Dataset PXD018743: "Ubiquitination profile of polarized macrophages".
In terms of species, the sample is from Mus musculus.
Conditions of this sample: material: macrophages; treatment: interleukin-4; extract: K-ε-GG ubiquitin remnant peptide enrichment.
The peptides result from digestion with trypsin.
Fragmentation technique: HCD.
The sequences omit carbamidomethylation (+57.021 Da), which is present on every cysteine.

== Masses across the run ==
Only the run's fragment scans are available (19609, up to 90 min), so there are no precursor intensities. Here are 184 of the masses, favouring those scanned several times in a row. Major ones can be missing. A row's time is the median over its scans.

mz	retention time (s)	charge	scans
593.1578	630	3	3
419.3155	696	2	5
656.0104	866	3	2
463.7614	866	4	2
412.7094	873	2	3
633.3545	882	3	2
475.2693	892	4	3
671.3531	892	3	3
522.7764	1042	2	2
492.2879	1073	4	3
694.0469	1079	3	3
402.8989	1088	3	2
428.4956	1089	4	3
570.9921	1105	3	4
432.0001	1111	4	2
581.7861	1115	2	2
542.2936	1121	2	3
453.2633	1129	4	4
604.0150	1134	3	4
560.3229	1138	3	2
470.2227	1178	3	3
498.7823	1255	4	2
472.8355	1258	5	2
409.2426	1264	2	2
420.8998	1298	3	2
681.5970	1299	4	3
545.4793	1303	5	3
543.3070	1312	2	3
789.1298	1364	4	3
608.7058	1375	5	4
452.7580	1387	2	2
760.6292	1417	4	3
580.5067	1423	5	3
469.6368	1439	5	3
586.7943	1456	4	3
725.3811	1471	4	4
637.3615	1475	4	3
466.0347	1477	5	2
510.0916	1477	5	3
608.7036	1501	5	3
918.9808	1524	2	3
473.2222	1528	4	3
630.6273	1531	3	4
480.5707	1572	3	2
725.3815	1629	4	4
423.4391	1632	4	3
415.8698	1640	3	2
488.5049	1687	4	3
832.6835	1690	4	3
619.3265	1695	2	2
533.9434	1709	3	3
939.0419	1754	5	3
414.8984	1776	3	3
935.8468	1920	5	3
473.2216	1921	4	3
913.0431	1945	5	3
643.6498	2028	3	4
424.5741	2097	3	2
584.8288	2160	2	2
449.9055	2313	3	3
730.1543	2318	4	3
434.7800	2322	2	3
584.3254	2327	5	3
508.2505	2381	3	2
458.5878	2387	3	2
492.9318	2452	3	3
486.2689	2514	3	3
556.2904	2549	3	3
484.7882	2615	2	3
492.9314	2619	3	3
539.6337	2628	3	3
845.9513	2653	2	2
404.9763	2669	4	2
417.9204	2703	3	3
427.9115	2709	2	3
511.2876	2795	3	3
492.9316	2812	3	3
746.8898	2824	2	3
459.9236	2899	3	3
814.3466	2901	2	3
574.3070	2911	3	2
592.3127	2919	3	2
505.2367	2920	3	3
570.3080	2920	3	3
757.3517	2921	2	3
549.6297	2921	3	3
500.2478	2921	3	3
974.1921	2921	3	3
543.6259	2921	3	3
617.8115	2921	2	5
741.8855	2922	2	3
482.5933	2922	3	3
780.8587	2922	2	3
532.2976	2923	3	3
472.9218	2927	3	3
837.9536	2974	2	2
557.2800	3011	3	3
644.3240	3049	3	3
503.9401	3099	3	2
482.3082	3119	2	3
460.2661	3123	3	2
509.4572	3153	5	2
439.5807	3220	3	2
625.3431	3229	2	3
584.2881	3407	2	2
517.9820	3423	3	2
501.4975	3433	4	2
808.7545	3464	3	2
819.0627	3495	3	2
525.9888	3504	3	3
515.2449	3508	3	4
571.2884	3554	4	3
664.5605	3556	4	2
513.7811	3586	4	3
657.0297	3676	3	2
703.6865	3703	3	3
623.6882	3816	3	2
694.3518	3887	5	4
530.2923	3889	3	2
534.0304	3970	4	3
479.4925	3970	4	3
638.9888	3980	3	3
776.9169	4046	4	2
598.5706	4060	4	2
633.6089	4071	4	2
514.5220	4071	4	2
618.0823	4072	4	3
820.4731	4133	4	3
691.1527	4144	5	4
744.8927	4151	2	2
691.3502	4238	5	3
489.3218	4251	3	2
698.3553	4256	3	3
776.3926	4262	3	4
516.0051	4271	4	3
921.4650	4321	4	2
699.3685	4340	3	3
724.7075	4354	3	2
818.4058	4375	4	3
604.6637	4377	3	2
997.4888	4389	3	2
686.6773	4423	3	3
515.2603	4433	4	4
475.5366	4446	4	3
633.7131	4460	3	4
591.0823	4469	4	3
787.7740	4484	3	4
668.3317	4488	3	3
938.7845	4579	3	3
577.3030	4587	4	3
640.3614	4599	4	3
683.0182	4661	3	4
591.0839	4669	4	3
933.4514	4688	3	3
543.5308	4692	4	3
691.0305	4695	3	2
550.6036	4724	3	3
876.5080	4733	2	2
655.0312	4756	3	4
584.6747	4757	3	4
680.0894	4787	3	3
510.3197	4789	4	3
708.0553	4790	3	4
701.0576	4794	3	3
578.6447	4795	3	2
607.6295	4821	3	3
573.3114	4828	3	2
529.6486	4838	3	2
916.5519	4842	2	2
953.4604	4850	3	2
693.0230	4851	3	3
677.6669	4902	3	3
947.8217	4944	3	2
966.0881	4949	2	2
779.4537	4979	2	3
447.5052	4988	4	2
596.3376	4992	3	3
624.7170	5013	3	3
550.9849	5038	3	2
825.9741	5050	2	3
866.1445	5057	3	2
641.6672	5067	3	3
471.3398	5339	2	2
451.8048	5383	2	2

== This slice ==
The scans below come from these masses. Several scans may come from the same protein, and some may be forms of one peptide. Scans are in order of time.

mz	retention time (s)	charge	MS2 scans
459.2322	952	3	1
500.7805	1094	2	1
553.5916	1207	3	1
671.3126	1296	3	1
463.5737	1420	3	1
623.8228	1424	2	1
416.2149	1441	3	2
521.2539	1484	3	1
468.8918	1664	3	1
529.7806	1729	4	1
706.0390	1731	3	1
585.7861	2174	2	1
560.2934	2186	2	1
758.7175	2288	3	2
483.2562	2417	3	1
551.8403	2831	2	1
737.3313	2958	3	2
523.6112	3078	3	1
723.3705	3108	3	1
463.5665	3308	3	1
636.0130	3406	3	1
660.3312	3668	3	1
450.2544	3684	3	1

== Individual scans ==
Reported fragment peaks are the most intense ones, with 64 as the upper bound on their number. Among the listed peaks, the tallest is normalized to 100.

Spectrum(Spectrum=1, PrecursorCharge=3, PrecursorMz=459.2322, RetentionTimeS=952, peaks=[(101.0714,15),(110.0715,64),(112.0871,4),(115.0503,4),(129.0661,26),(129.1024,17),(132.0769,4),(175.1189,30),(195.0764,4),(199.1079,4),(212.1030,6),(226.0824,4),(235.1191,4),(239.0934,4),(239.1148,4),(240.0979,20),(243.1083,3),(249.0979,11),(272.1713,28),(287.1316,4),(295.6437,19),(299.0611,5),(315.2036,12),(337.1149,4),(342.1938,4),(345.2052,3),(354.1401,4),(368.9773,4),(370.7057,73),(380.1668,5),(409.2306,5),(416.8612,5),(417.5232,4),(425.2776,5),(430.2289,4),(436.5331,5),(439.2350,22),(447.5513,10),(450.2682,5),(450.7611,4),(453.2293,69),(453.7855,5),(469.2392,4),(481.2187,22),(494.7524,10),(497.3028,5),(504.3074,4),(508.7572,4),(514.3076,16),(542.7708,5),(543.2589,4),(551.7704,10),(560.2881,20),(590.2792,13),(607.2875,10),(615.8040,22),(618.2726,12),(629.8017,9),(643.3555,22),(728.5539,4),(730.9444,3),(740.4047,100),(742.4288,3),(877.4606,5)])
Fragment matches:
mz,ion
175.12,y1 +R
272.17,y2 +P
514.31,y3 +K(gg)
643.36,y4 +E
740.40,y5 +P
370.71,y5^2
877.46,y6 +H
439.24,y6^2
560.29,y8^2 +NQ
430.23,y6-H2O^2
494.75,y7-NH3^2
551.77,y8-NH3^2
615.80,y9-NH3^2
239.11,b2-H2O
240.10,b2-NH3
354.14,b3-NH3
481.22,b4-H2O
618.27,b5-H2O
101.07,a1
453.23,precursor-H2O^3
235.12,internal HP
243.11,internal QN
380.17,internal NQH
469.24,internal PEK(gg)
110.07,H immonium
112.09,R-NH3 immonium
Best match: QQNQHPEK(gg)PR
How sure: 0.99
From: Pericentriolar material 1 protein (Pcm1, Q9R0L6)

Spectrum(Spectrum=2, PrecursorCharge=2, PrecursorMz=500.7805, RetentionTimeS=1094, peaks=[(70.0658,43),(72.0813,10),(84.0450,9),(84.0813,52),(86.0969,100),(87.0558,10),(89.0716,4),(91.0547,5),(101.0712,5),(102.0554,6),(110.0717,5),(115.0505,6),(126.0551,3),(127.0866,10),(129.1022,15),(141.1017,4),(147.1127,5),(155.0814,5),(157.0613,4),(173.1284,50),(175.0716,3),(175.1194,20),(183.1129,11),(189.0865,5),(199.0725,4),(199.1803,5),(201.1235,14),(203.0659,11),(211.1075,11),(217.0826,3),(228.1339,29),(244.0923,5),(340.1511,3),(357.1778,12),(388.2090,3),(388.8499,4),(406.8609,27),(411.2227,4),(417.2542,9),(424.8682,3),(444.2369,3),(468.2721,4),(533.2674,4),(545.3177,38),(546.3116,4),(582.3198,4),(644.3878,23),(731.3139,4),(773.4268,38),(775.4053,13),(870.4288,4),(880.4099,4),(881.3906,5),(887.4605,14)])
Fragment matches:
mz,ion
175.12,y1 +R
417.25,y2 +K(gg)
545.32,y3 +Q
644.39,y4 +V
773.43,y5 +E
887.46,y6 +N
444.24,y6^2
228.13,b2 +LN
357.18,b3 +E
870.43,y6-NH3
211.11,b2-NH3
340.15,b3-NH3
244.09,internal NE
72.08,V immonium
84.05,E-H2O immonium
86.10,L/I immonium
87.06,N immonium
101.07,Q immonium
102.06,E immonium
Best match: LNEVQK(gg)R
How sure: 0.99
From: Pericentriolar material 1 protein (Pcm1, Q9R0L6)

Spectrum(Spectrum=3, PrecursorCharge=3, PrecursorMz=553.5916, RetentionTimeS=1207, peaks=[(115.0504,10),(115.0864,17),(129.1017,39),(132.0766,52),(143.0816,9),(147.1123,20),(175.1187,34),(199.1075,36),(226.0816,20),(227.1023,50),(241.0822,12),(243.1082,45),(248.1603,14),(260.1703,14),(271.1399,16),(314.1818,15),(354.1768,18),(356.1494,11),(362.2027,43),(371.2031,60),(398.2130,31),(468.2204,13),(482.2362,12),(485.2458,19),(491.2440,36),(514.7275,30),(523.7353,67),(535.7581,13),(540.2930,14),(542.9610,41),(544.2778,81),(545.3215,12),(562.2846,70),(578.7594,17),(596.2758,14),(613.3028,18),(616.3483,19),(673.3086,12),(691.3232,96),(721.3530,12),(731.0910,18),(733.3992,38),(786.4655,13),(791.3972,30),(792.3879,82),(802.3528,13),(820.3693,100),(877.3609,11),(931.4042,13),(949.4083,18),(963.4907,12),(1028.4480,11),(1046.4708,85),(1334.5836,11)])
Fragment matches:
mz,ion
147.11,y1 +K
248.16,y2 +T
362.20,y3 +N
491.24,y4 +E
562.28,y5 +A
691.32,y6 +E
820.37,y7 +E
949.41,y8 +E
1046.47,y9 +P
523.74,y9^2
243.11,b2 +NQ
485.25,b3 +K(gg)
613.30,b4 +Q
129.10,y1-H2O
544.28,y5-H2O
673.31,y6-H2O
802.35,y7-H2O
931.40,y8-H2O
1028.45,y9-H2O
514.73,y9-H2O^2
578.76,y10-H2O^2
226.08,b2-NH3
468.22,b3-NH3
596.28,b4-NH3
199.11,internal PE-CO
227.10,internal PE
371.20,internal QK(gg)
Best match: NQK(gg)QPEEEAENTK
How sure: 0.99
From: Pericentriolar material 1 protein (Pcm1, Q9R0L6)

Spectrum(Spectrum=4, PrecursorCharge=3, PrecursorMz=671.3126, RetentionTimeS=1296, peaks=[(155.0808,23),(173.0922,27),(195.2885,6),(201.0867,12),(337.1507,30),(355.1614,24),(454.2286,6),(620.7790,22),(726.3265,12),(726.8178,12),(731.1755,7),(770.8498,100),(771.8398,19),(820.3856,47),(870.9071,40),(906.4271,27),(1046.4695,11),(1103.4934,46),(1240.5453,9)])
Fragment matches:
mz,ion
1046.47,y7
1103.49,y8 +G
1240.55,y9 +H
620.78,y9^2
770.85,y12^2 +AQT
820.39,y13^2 +V
870.91,y14^2 +T
906.43,y15^2 +A
201.09,b2 +EA
726.33,y11-H2O^2
726.82,y11-NH3^2
355.16,b4-H2O
454.23,b5-H2O
173.09,a2
155.08,internal GP
Best match: EAATVAQTHGPCQEK(gg)DR
How sure: 0.90
From: Interleukin-1 receptor-associated kinase 4 (Irak4, Q8R4K2)

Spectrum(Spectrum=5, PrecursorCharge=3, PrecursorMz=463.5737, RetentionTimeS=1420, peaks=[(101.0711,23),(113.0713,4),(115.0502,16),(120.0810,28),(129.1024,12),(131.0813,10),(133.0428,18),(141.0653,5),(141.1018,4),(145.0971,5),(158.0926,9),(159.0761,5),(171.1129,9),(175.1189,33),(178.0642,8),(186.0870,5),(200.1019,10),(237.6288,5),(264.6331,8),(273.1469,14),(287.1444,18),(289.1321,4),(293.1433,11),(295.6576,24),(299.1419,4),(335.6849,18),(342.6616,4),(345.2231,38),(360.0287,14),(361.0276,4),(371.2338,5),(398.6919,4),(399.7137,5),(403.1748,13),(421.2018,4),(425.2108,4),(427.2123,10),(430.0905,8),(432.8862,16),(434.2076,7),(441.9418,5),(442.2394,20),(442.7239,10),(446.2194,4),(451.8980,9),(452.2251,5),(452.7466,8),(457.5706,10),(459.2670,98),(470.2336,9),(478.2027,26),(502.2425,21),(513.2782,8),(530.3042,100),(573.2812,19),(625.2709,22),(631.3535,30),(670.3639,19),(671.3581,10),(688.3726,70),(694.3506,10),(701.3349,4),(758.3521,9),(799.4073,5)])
Fragment matches:
mz,ion
175.12,y1 +R
345.22,y3 +GI
459.27,y4 +N
530.30,y5 +A
631.35,y6 +T
688.37,y7 +G
403.17,b2 +CK(gg)
502.24,b3 +V
573.28,b4 +A
287.14,b4^2
701.33,b5 +Q
158.09,y1-NH3
442.24,y4-NH3
513.28,y5-NH3
670.36,y7-H2O
335.68,y7-H2O^2
799.41,y8-NH3
399.71,y8-H2O^2
342.66,b5-NH3^2
421.20,b7-H2O^2
133.04,a1
457.57,precursor-H2O^3
131.08,internal GT-CO
141.07,internal GT-H2O
159.08,internal GT
171.11,internal VA
186.09,internal QG
200.10,internal AQ
101.07,Q immonium
Best match: CK(gg)VAQGTANGIR
How sure: 0.99
From: Interleukin-1 receptor-associated kinase 4 (Irak4, Q8R4K2)

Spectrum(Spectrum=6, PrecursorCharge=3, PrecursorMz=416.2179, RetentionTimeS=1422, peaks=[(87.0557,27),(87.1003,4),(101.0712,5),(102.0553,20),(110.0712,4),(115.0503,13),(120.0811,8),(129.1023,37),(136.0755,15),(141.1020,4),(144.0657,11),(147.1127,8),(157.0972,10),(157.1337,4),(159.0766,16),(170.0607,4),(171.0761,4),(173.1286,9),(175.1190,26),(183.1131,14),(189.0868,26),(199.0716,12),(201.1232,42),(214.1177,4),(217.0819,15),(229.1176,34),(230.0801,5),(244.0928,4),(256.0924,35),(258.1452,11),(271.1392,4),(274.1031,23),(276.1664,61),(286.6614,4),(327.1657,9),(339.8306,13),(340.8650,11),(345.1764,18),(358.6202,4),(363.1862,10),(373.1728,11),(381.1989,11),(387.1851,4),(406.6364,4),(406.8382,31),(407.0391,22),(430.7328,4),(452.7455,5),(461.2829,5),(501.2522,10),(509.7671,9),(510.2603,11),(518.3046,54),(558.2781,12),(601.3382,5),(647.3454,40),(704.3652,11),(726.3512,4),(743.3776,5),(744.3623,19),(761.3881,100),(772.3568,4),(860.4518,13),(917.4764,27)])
Fragment matches:
mz,ion
175.12,y1 +R
276.17,y2 +T
518.30,y3 +K(gg)
647.35,y4 +E
761.39,y5 +N
381.20,y5^2
860.45,y6 +V
430.73,y6^2
917.48,y7 +G
509.77,y8^2 +T
229.12,b2 +ID
387.19,b4 +TG
743.38,y5-H2O
744.36,y5-NH3
501.25,y8-NH3^2
558.28,y9-H2O^2
201.12,a2
129.10,internal GV-CO
157.10,internal GV
159.08,internal TG
189.09,internal DT-CO
199.07,internal DT-H2O
214.12,internal VN
217.08,internal DT
244.09,internal NE
256.09,internal DTG-H2O
258.15,internal TGV
271.14,internal GVN
274.10,internal DTG
373.17,internal DTGV
87.06,N immonium
102.06,E immonium
Best match: IDTGVNEK(gg)TR
How sure: 0.99
From: Pericentriolar material 1 protein (Pcm1, Q9R0L6)

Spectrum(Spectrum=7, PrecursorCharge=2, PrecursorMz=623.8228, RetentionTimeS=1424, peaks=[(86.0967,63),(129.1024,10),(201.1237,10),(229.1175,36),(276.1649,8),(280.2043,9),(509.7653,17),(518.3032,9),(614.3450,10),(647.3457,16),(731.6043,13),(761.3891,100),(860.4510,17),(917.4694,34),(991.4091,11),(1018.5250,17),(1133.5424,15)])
The same neutral mass as scan 6, in a different charge state and at about the same time. Shared peaks include that scan's b2, y2, y3, y4, y5, y6, y7 and y8^2.
Fragment matches:
mz,ion
276.16,y2 +TR
518.30,y3 +K(gg)
647.35,y4 +E
761.39,y5 +N
860.45,y6 +V
917.47,y7 +G
1018.53,y8 +T
509.77,y8^2
1133.54,y9 +D
229.12,b2 +ID
201.12,a2
86.10,L/I immonium
Best match: IDTGVNEK(gg)TR
How sure: 0.99
From: Pericentriolar material 1 protein (Pcm1, Q9R0L6)

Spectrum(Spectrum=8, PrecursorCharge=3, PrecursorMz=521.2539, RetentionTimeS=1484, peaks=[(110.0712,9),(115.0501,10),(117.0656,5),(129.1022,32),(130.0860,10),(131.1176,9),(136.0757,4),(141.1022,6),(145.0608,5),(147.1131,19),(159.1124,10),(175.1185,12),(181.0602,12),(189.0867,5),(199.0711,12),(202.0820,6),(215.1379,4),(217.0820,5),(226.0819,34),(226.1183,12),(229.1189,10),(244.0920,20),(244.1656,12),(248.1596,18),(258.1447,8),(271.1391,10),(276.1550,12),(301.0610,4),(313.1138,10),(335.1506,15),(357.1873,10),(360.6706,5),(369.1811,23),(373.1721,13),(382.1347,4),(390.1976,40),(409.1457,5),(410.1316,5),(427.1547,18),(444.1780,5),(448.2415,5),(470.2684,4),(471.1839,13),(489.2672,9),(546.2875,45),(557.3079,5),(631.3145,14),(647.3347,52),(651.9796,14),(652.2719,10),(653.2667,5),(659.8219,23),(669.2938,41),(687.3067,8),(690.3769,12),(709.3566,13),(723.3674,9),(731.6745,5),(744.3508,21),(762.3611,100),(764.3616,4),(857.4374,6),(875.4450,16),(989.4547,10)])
Fragment matches:
mz,ion
147.11,y1 +K
276.16,y2 +E
390.20,y3 +N
489.27,y4 +V
546.29,y5 +G
647.33,y6 +T
762.36,y7 +D
875.45,y8 +I
244.09,b2 +EN
687.31,b5 +SNK(gg)
129.10,y1-H2O
130.09,y1-NH3
258.14,y2-H2O
373.17,y3-NH3
744.35,y7-H2O
857.44,y8-H2O
226.08,b2-H2O
313.11,b3-H2O
427.15,b4-H2O
669.29,b5-H2O
335.15,b5-H2O^2
189.09,internal DT-CO
199.07,internal DT-H2O
202.08,internal NS
217.08,internal DT
229.12,internal ID
271.14,internal GVN
357.19,internal NK(gg)
470.27,internal NK(gg)I
Best match: ENSNK(gg)IDTGVNEK
How sure: 0.99
From: Pericentriolar material 1 protein (Pcm1, Q9R0L6)

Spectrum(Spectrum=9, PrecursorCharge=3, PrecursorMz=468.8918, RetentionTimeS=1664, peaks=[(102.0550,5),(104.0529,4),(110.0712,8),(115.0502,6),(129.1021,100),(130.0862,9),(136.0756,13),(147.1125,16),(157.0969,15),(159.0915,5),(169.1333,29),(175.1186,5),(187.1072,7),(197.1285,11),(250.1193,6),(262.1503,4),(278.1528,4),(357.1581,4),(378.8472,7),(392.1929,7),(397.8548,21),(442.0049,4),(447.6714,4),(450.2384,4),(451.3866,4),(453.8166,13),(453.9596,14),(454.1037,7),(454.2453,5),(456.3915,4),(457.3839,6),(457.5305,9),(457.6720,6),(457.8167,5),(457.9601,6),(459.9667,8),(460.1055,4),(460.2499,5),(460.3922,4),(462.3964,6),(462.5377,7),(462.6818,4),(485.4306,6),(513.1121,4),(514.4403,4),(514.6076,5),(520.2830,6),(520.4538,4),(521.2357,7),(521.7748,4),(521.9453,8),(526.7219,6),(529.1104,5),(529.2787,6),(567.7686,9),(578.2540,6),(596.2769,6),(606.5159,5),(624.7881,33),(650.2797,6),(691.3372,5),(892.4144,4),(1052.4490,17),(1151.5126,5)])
Fragment matches:
mz,ion
147.11,y1 +K
278.15,y2 +M
392.19,y3 +N
521.24,y4 +E
650.28,y5 +E
892.41,y6 +K(gg)
1052.45,y7 +C
526.72,y7^2
1151.51,y8 +V
624.79,y9^2 +P
157.10,b2 +GV
130.09,y1-NH3
129.10,a2
169.13,internal VP-CO
197.13,internal VP
357.16,internal PVC
102.06,E immonium
104.05,M immonium
Best match: GVPVCK(gg)EENMK
How sure: 0.99
From: Activator of 90 kDa heat shock protein ATPase homolog 2 (Ahsa2, Q8N9S3)

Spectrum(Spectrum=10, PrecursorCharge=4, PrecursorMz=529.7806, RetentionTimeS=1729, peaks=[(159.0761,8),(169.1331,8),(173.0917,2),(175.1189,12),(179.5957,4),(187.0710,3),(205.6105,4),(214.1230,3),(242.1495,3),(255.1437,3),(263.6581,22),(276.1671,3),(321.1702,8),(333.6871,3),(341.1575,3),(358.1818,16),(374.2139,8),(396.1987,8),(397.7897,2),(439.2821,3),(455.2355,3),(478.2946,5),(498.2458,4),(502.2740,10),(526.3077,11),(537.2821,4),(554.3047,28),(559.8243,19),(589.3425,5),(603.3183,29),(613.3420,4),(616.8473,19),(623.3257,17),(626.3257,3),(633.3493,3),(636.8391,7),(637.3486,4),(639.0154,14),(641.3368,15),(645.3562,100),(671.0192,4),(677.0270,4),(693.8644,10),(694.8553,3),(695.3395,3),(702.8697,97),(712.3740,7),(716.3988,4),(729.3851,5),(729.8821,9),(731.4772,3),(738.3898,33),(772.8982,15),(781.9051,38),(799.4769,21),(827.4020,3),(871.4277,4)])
Fragment matches:
mz,ion
175.12,y1 +R
276.17,y2 +T
589.34,y4 +AK(gg)
799.48,y6 +PL
478.29,y7^2 +R
559.82,y8^2 +Y
616.85,y9^2 +N
645.36,y10^2 +G
702.87,y11^2 +D
738.39,y12^2 +A
781.91,y13^2 +S
639.02,y16^3 +RPV
677.03,y17^3 +N
358.18,b3 +SNR
179.60,b3^2
455.24,b4 +P
554.30,b5 +V
641.34,b6 +S
321.17,b6^2
712.37,b7 +A
827.40,b8 +D
636.84,y10-NH3^2
693.86,y11-H2O^2
729.39,y12-H2O^2
729.88,y12-NH3^2
772.90,y13-H2O^2
341.16,b3-NH3
537.28,b5-NH3
623.33,b6-H2O
526.31,a5
613.34,a6
159.08,internal SA
187.07,internal AD
Best match: SNRPVSADGNYRPLAK(gg)TR
How sure: 0.99
From: Pericentriolar material 1 protein (Pcm1, Q9R0L6)

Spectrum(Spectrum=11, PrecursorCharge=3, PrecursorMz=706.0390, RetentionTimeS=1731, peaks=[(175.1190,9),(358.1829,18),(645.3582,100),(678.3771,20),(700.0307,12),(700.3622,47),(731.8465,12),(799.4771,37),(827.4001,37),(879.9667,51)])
The same neutral mass as scan 10, in a different charge state and at about the same time. Recurring here: that scan's b3, b8, y1, y6 and y10^2.
Fragment matches:
mz,ion
175.12,y1 +R
799.48,y6
645.36,y10^2
879.97,y15^2
358.18,b3 +SNR
827.40,b8
700.03,precursor-H2O^3
700.36,precursor-NH3^3
Best match: SNRPVSADGNYRPLAK(gg)TR
How sure: 0.60
From: Pericentriolar material 1 protein (Pcm1, Q9R0L6), if the peptide is right

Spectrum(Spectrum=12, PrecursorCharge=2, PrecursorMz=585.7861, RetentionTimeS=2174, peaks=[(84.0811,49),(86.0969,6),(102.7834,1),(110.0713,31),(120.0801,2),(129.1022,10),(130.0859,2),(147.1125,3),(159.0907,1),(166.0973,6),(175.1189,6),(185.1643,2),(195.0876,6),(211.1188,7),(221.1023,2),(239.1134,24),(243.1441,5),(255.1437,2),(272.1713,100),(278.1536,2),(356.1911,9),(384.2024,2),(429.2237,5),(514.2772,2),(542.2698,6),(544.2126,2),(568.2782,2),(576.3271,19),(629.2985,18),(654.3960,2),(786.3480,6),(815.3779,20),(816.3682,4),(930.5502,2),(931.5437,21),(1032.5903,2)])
Fragment matches:
mz,ion
175.12,y1 +R
272.17,y2 +P
629.30,y6
815.38,y7 +W
356.19,b2 +(ac)-AK(gg)
542.27,b3 +W
255.14,y2-NH3
514.28,a3
429.22,internal K(gg)W
159.09,W immonium
Best match: (ac)-AK(gg)WGQGDPR
How sure: 0.99
From: Activator of 90 kDa heat shock protein ATPase homolog 2 (Ahsa2, Q8N9S3)

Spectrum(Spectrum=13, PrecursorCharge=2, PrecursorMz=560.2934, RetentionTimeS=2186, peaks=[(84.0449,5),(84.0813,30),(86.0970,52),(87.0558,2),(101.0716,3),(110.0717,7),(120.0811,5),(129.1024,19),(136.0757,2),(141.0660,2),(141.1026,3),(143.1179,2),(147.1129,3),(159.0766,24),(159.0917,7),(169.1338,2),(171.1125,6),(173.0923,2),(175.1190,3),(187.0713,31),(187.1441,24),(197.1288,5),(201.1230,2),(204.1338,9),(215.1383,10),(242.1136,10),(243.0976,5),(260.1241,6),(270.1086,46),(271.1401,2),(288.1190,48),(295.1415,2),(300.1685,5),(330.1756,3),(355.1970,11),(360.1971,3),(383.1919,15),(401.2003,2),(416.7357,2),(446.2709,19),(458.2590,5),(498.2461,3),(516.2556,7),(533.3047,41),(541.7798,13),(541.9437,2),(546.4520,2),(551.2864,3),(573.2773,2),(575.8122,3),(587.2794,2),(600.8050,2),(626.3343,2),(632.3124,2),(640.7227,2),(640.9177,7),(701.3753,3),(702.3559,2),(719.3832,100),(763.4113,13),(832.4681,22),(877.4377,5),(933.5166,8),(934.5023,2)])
Fragment matches:
mz,ion
147.11,y1 +K
204.13,y2 +G
446.27,y3 +K(gg)
533.30,y4 +S
719.38,y5 +W
360.20,y5^2
832.47,y6 +I
416.74,y6^2
933.52,y7 +T
187.07,b2 +DA
288.12,b3 +T
401.20,b4 +I
587.28,b5 +W
129.10,y1-H2O
701.38,y5-H2O
702.36,y5-NH3
458.26,y7-H2O^2
270.11,b3-H2O
383.19,b4-H2O
159.08,a2
260.12,a3
551.29,precursor-H2O^2
173.09,internal AT
187.14,internal TI-CO
197.13,internal TI-H2O
215.14,internal TI
300.17,internal IW
330.18,internal SK(gg)
498.25,internal WSK(gg)-H2O
516.26,internal WSK(gg)
573.28,internal WSK(gg)G
84.08,K-NH3 immonium
86.10,L/I immonium
159.09,W immonium
Best match: DATIWSK(gg)GK
How sure: 0.99
From: Activator of 90 kDa heat shock protein ATPase homolog 2 (Ahsa2, Q8N9S3)

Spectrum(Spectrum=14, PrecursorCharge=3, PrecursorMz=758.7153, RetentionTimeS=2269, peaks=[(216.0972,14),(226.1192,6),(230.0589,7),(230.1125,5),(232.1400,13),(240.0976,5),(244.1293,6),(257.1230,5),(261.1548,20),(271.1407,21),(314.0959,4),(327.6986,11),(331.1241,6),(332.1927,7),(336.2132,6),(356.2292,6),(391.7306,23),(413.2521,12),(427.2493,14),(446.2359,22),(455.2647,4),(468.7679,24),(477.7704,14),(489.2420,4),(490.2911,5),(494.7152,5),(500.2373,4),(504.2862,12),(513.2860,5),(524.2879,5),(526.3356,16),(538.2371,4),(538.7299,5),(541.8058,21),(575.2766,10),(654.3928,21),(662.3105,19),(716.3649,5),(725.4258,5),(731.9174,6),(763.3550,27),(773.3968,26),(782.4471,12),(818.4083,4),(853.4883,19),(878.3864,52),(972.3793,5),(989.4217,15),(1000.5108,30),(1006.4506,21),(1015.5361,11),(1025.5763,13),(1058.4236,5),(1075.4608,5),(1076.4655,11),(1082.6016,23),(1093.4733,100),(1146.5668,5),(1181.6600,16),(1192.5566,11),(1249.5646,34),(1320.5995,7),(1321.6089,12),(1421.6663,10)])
Fragment matches:
mz,ion
261.15,y2 +NK
332.19,y3 +A
446.24,y4 +N
575.28,y5 +E
662.31,y6 +S
763.36,y7 +T
878.39,y8 +D
1006.45,y9 +Q
1093.47,y10 +S
1192.56,y11 +V
1249.56,y12 +G
1320.60,y13 +A
1421.67,y14 +T
356.23,b2 +IK(gg)
413.25,b3 +G
526.34,b4 +I
654.39,b5 +Q
327.70,b5^2
782.45,b6 +Q
391.73,b6^2
853.49,b7 +A
427.25,b7^2
477.77,b8^2 +T
1025.58,b9 +A
513.29,b9^2
1082.60,b10 +G
541.81,b10^2
1181.66,b11 +V
244.13,y2-NH3
989.42,y9-NH3
494.72,y9-H2O^2
1075.46,y10-H2O
1076.47,y10-NH3
538.24,y10-H2O^2
538.73,y10-NH3^2
468.77,b8-H2O^2
504.29,b9-H2O^2
216.10,internal SQ
230.11,internal TAG
257.12,internal QQ
331.12,internal SQD
1321.61,y13 iso1
Best match: IK(gg)GIQQATAGVSQDTSENANK
How sure: 0.99
From: Glucocorticoid receptor (Nr3c1, P06537)

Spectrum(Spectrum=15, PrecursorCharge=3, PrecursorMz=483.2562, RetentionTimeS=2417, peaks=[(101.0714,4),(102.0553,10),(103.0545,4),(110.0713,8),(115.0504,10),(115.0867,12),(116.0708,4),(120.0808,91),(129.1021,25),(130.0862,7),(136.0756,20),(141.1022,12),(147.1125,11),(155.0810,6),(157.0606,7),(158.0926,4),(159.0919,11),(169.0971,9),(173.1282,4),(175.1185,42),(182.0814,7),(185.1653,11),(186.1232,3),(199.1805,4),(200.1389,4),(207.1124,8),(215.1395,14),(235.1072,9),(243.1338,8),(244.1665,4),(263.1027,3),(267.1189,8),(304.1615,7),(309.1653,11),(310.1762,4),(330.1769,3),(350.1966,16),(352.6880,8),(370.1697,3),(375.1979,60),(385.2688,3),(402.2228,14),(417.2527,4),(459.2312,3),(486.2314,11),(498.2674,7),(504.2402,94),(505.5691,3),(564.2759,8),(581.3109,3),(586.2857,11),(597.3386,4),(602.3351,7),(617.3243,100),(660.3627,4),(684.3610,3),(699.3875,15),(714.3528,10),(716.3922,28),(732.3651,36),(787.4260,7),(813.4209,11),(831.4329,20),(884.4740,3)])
Fragment matches:
mz,ion
175.12,y1 +R
304.16,y2 +E
375.20,y3 +A
504.24,y4 +E
617.32,y5 +L
309.17,y5^2
716.39,y6 +V
787.43,y7 +A
884.47,y8 +P
235.11,b2 +FS
564.28,b4 +K(gg)S
732.37,b6 +PA
831.43,b7 +V
158.09,y1-NH3
486.23,y4-H2O
459.23,b3-H2O
714.35,b6-H2O
813.42,b7-H2O
207.11,a2
141.10,internal PA-CO
169.10,internal PA
215.14,internal LE-CO
243.13,internal LE
330.18,internal SK(gg)
498.27,internal K(gg)SPA
102.06,E immonium
120.08,F immonium
Best match: FSK(gg)SPAVLEAER
How sure: 0.99
From: Activator of 90 kDa heat shock protein ATPase homolog 2 (Ahsa2, Q8N9S3)

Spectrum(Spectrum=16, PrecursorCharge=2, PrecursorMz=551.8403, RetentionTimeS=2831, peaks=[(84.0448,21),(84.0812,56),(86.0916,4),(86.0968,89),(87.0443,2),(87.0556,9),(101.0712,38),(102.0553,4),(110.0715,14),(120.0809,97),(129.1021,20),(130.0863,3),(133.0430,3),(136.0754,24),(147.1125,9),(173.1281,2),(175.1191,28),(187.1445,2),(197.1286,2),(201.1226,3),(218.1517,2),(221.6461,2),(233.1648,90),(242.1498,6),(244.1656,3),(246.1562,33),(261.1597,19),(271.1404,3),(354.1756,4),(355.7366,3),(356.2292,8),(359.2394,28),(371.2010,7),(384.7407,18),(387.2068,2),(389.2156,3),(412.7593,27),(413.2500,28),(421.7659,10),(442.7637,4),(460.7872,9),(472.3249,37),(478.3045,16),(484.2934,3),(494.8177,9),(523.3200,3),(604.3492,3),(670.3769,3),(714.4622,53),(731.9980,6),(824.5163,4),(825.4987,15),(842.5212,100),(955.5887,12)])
Fragment matches:
mz,ion
175.12,y1 +R
246.16,y2 +A
359.24,y3 +L
472.32,y4 +I
714.46,y5 +K(gg)
842.52,y6 +Q
421.77,y6^2
478.30,y7^2 +L
261.16,b2 +FL
389.22,b3 +Q
825.50,y6-NH3
413.25,y6-NH3^2
233.16,a2
242.15,internal LQ
356.23,internal K(gg)I
371.20,internal QK(gg)
84.04,Q-NH3 immonium
86.10,L/I immonium
101.07,Q immonium
120.08,F immonium
Best match: FLQK(gg)ILAR
How sure: 0.99
From: Pericentriolar material 1 protein (Pcm1, Q9R0L6)

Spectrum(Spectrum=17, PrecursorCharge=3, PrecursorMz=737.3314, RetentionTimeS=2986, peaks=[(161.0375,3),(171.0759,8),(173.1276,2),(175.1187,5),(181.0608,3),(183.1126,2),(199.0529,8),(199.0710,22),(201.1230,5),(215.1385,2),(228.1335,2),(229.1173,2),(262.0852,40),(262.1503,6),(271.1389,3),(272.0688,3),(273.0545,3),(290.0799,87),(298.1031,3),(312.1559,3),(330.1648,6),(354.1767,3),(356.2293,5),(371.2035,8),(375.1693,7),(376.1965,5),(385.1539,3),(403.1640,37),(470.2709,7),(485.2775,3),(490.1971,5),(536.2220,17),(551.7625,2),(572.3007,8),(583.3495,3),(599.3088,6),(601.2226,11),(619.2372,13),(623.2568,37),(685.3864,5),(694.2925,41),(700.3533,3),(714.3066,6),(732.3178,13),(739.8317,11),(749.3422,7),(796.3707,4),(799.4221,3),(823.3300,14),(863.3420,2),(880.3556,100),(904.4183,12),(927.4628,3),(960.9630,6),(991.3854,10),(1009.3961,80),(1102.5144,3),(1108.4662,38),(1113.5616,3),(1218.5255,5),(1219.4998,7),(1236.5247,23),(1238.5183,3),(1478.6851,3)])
Fragment matches:
mz,ion
175.12,y1 +R
262.15,y2 +S
376.20,y3 +N
536.22,y4 +C
623.26,y5 +S
694.29,y6 +A
823.33,y7 +E
880.36,y8 +G
1009.40,y9 +E
1108.47,y10 +V
1236.52,y11 +Q
1478.69,y12 +K(gg)
739.83,y12^2
796.37,y13^2 +L
904.42,y15^2 +SE
960.96,y16^2 +I
290.08,b2 +CE
403.16,b3 +I
490.20,b4 +S
619.24,b5 +E
732.32,b6 +L
1102.51,b8 +K(gg)Q
551.76,b8^2
863.34,y8-NH3
991.39,y9-H2O
1218.53,y11-H2O
1219.50,y11-NH3
272.07,b2-H2O
385.15,b3-H2O
601.22,b5-H2O
714.31,b6-H2O
262.09,a2
375.17,a3
173.13,internal IS-CO
183.11,internal IS-H2O
201.12,internal IS
228.13,internal QV
229.12,internal VE
312.16,internal EIS-H2O
330.16,internal EIS
356.23,internal LK(gg)
371.20,internal K(gg)Q
470.27,internal K(gg)QV
572.30,internal SELK(gg)
Best match: CEISELK(gg)QVEGEASCNSR
How sure: 0.99
From: Activator of 90 kDa heat shock protein ATPase homolog 2 (Ahsa2, Q8N9S3)

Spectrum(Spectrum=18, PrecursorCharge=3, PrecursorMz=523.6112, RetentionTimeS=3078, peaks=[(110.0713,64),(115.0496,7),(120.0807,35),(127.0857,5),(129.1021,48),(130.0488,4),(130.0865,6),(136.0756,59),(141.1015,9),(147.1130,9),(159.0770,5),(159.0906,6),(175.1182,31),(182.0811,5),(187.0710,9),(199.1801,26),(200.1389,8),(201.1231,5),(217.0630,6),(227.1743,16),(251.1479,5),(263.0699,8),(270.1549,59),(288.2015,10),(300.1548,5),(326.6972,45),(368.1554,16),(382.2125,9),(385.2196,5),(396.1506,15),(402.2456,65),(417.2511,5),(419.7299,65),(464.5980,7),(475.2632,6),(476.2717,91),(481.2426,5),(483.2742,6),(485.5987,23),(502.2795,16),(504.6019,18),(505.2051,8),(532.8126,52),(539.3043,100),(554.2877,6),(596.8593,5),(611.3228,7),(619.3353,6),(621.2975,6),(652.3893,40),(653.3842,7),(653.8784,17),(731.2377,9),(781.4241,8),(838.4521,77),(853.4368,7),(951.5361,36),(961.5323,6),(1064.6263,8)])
Fragment matches:
mz,ion
175.12,y1 +R
288.20,y2 +L
402.25,y3 +N
539.30,y4 +H
270.15,y4^2
652.39,y5 +L
326.70,y5^2
781.42,y6 +E
838.45,y7 +G
419.73,y7^2
951.54,y8 +L
476.27,y8^2
1064.63,y9 +L
532.81,y9^2
653.88,y10^2 +K(gg)
263.07,b2 +M(ox)D
505.21,b3 +K(gg)
385.22,y3-NH3
382.21,y6-H2O^2
853.44,b7-CH4SO
502.28,precursor-CH4SO^3
159.08,internal GE-CO
187.07,internal GE
199.18,internal LL-CO
227.17,internal LL
251.15,internal LH
300.15,internal LGE
110.07,H immonium
Best match: M(ox)DK(gg)LLGELHNLR
How sure: 0.99
From: Pericentriolar material 1 protein (Pcm1, Q9R0L6)

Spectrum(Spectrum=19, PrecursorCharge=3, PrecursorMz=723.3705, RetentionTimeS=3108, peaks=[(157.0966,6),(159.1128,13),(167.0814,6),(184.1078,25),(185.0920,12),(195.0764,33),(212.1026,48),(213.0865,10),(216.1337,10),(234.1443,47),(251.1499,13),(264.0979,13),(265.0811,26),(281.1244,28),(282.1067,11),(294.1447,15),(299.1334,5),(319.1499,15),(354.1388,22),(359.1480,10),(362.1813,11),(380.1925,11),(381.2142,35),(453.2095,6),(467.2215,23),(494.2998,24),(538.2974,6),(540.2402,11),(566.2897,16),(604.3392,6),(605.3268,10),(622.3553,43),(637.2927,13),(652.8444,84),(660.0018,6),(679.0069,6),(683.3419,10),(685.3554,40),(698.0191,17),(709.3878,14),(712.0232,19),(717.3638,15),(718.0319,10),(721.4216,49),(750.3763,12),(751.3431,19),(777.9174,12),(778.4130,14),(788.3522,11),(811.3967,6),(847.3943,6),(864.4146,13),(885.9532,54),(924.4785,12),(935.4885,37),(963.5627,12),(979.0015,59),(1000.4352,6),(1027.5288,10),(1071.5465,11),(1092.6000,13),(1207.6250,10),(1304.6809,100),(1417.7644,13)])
Fragment matches:
mz,ion
234.14,y2 +SK
381.21,y3 +F
494.30,y4 +L
622.36,y5 +Q
721.42,y6 +V
963.56,y7 +K(gg)
1092.60,y8 +E
1207.63,y9 +D
1304.68,y10 +P
652.84,y10^2
1417.76,y11 +L
709.39,y11^2
777.92,y12^2 +H
885.95,y14^2 +SE
935.49,y15^2 +V
979.00,y16^2 +S
1027.53,y17^2 +P
685.36,y17^3
212.10,b2 +NP
299.13,b3 +S
751.34,b7
864.41,b8 +L
216.13,y2-H2O
604.34,y5-H2O
605.33,y5-NH3
538.30,y8-NH3^2
195.08,b2-NH3
281.12,b3-H2O
282.11,b3-NH3
380.19,b4-H2O
467.22,b5-H2O
847.39,b8-NH3
184.11,a2
717.36,precursor-H2O^3
157.10,internal PS-CO
167.08,internal PS-H2O
185.09,internal PS
213.09,internal PD
251.15,internal HL
354.14,internal SEH
453.21,internal VSEH
637.29,internal PSVSEH
811.40,internal PDEK(gg)VQ
778.41,y12^2 iso1
Best match: NPSVSEHLPDEK(gg)VQLFSK
How sure: 0.99
From: Pericentriolar material 1 protein (Pcm1, Q9R0L6)

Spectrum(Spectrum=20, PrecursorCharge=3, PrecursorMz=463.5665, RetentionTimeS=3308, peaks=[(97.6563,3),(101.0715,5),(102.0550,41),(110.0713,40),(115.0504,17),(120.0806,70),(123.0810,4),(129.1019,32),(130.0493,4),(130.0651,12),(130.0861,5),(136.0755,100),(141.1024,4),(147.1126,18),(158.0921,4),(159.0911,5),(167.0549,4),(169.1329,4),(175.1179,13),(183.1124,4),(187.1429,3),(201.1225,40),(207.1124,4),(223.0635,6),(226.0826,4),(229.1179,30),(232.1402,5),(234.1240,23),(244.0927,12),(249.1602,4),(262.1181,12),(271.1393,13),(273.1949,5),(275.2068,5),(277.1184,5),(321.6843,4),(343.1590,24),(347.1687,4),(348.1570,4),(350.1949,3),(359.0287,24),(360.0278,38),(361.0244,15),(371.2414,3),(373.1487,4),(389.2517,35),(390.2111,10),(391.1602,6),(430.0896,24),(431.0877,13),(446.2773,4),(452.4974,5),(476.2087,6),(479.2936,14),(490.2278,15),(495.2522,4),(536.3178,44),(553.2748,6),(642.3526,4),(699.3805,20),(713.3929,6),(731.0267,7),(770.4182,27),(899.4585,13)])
Fragment matches:
mz,ion
147.11,y1 +K
389.25,y2 +K(gg)
536.32,y3 +F
699.38,y4 +Y
350.19,y4^2
770.42,y5 +A
899.46,y6 +E
229.12,b2 +VE
343.16,b3 +N
490.23,b4 +F
129.10,y1-H2O
130.09,y1-NH3
371.24,y2-H2O
201.12,a2
226.08,internal EN-H2O
234.12,internal NF-CO
244.09,internal EN
262.12,internal NF
277.12,internal FE
348.16,internal FEA
373.15,internal ENF-H2O
390.21,internal FK(gg)
391.16,internal ENF
553.27,internal YFK(gg)
102.06,E immonium
120.08,F immonium
136.08,Y immonium
Best match: VENFEAYFK(gg)K
How sure: 0.99
From: Receptor-type tyrosine-protein phosphatase eta (Ptprj, Q64455)

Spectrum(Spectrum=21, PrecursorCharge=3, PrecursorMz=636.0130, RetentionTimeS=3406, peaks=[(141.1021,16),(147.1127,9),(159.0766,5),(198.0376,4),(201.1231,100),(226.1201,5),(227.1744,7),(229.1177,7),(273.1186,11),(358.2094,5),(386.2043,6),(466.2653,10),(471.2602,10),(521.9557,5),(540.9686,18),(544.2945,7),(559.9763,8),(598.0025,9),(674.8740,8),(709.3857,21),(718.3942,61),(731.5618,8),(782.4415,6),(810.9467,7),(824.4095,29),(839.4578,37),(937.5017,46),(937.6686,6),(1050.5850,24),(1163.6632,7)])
Fragment matches:
mz,ion
147.11,y1 +K
466.27,y4 +FTA
709.39,y6 +KD
824.41,y7 +D
937.50,y8 +L
1050.59,y9 +L
1163.66,y10 +I
674.87,y12^2 +AN
718.39,y13^2 +S
839.46,y14^2 +K(gg)
559.98,y14^3
229.12,b2 +DI
471.26,b3 +K(gg)
201.12,a2
159.08,internal SA
227.17,internal IL
273.12,internal SAN
386.20,internal SANI
Best match: DIK(gg)SANILLDKDFTAK
How sure: 0.99
From: Interleukin-1 receptor-associated kinase 4 (Irak4, Q8R4K2)

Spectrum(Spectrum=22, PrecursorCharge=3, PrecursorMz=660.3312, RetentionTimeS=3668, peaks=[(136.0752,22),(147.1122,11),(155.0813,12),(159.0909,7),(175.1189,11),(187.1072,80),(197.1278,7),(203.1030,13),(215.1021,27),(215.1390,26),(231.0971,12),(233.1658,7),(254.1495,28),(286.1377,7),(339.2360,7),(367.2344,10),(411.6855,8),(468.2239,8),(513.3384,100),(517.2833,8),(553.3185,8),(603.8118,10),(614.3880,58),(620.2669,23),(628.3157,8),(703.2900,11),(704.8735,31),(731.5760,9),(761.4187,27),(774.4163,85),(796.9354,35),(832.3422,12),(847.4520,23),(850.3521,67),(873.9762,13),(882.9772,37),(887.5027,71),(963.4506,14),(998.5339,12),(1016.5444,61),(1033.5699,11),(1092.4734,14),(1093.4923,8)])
Fragment matches:
mz,ion
147.11,y1 +K
513.34,y5
614.39,y6 +T
774.42,y7 +C
887.50,y8 +L
1016.54,y9 +E
231.10,b2 +TE
703.29,b5 +K(gg)DD
850.35,b6 +F
963.45,b7 +I
1092.47,b8 +E
998.53,y9-H2O
832.34,b6-H2O
203.10,a2
155.08,internal PG
254.15,internal PGV
367.23,internal PGVI
620.27,internal K(gg)DDF
Best match: TEK(gg)DDFIELCTPGVIK
How sure: 0.99
From: Glucocorticoid receptor (Nr3c1, P06537)

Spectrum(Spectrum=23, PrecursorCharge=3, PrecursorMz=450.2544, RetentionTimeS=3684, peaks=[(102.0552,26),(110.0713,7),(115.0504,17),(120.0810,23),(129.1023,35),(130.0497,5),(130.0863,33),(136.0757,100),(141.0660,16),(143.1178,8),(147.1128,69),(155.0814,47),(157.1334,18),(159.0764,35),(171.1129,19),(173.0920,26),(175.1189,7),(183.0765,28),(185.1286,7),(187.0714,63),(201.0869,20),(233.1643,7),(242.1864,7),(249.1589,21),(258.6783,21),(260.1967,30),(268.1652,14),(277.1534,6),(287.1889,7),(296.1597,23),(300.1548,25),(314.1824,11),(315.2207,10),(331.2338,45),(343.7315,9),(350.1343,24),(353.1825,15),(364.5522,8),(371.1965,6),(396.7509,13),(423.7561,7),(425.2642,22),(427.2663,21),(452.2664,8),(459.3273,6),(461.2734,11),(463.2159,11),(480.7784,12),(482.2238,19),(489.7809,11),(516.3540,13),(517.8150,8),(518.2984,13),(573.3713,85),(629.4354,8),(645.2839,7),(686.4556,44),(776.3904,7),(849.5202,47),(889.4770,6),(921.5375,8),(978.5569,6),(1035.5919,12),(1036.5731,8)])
Fragment matches:
mz,ion
147.11,y1 +K
260.20,y2 +L
331.23,y3 +A
573.37,y4 +K(gg)
287.19,y4^2
686.46,y5 +L
343.73,y5^2
849.52,y6 +Y
425.26,y6^2
978.56,y7 +E
489.78,y7^2
1035.59,y8 +G
518.30,y8^2
201.09,b2 +EA
371.20,b4 +LG
776.39,b7 +EYL
129.10,y1-H2O
130.09,y1-NH3
242.19,y2-H2O
480.78,y7-H2O^2
183.08,b2-H2O
296.16,b3-H2O
353.18,b4-H2O
482.22,b5-H2O
645.28,b6-H2O
102.06,a1
173.09,a2
143.12,internal LG-CO
157.13,internal AL-CO
159.08,internal GE-CO
171.11,internal LG
185.13,internal AL
187.07,internal GE
249.16,internal YL-CO
277.15,internal YL
300.15,internal LGE
314.18,internal K(gg)A
350.13,internal GEY
427.27,internal LK(gg)A
463.22,internal LGEY
136.08,Y immonium
Best match: EALGEYLK(gg)ALK
How sure: 0.99
From: Activator of 90 kDa heat shock protein ATPase homolog 2 (Ahsa2, Q8N9S3)

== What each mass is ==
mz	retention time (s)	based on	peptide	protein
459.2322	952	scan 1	QQNQHPEK(gg)PR	Pcm1
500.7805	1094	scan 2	LNEVQK(gg)R	Pcm1
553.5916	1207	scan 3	NQK(gg)QPEEEAENTK	Pcm1
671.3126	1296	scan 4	EAATVAQTHGPCQEK(gg)DR	Irak4
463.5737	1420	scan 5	CK(gg)VAQGTANGIR	Irak4
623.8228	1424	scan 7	IDTGVNEK(gg)TR	Pcm1
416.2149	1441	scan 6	IDTGVNEK(gg)TR	Pcm1
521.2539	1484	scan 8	ENSNK(gg)IDTGVNEK	Pcm1
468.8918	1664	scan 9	GVPVCK(gg)EENMK	Ahsa2
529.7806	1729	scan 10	SNRPVSADGNYRPLAK(gg)TR	Pcm1
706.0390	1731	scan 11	SNRPVSADGNYRPLAK(gg)TR (uncertain)	Pcm1, if the peptide is right
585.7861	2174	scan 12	(ac)-AK(gg)WGQGDPR	Ahsa2
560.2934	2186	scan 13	DATIWSK(gg)GK	Ahsa2
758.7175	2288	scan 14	IK(gg)GIQQATAGVSQDTSENANK	Nr3c1
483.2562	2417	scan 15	FSK(gg)SPAVLEAER	Ahsa2
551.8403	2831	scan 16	FLQK(gg)ILAR	Pcm1
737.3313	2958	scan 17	CEISELK(gg)QVEGEASCNSR	Ahsa2
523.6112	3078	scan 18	M(ox)DK(gg)LLGELHNLR	Pcm1
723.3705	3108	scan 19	NPSVSEHLPDEK(gg)VQLFSK	Pcm1
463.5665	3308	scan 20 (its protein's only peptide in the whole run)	VENFEAYFK(gg)K	Ptprj (rests on one peptide)
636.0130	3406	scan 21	DIK(gg)SANILLDKDFTAK	Irak4
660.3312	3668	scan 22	TEK(gg)DDFIELCTPGVIK	Nr3c1
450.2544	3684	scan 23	EALGEYLK(gg)ALK	Ahsa2

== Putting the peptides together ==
- Scans 1, 2, 3, 6, 7, 8, 10, 16, 18 and 19: 9 peptides of Pericentriolar material 1 protein (Pcm1, Q9R0L6). These scans cover residues 256-263, 382-399, 410-421, 498-504, 715-729, 952-969, 1082-1091 and 1193-1205 of its 2025 residues. Scan 11 may belong here too.
- Scans 4, 5 and 21: 3 peptides of Interleukin-1 receptor-associated kinase 4 (Irak4, Q8R4K2). These scans cover residues 116-132, 289-300 and 311-326 of its 459 residues.
- Scans 9, 12, 13, 15, 17 and 23: 6 peptides of Activator of 90 kDa heat shock protein ATPase homolog 2 (Ahsa2, Q8N9S3). These scans cover residues 2-10, 31-39, 56-73, 146-156, 228-239 and 299-309 of its 331 residues.
- Scans 14 and 22: 2 peptides of Glucocorticoid receptor (Nr3c1, P06537). These scans cover residues 295-310 and 513-533 of its 792 residues.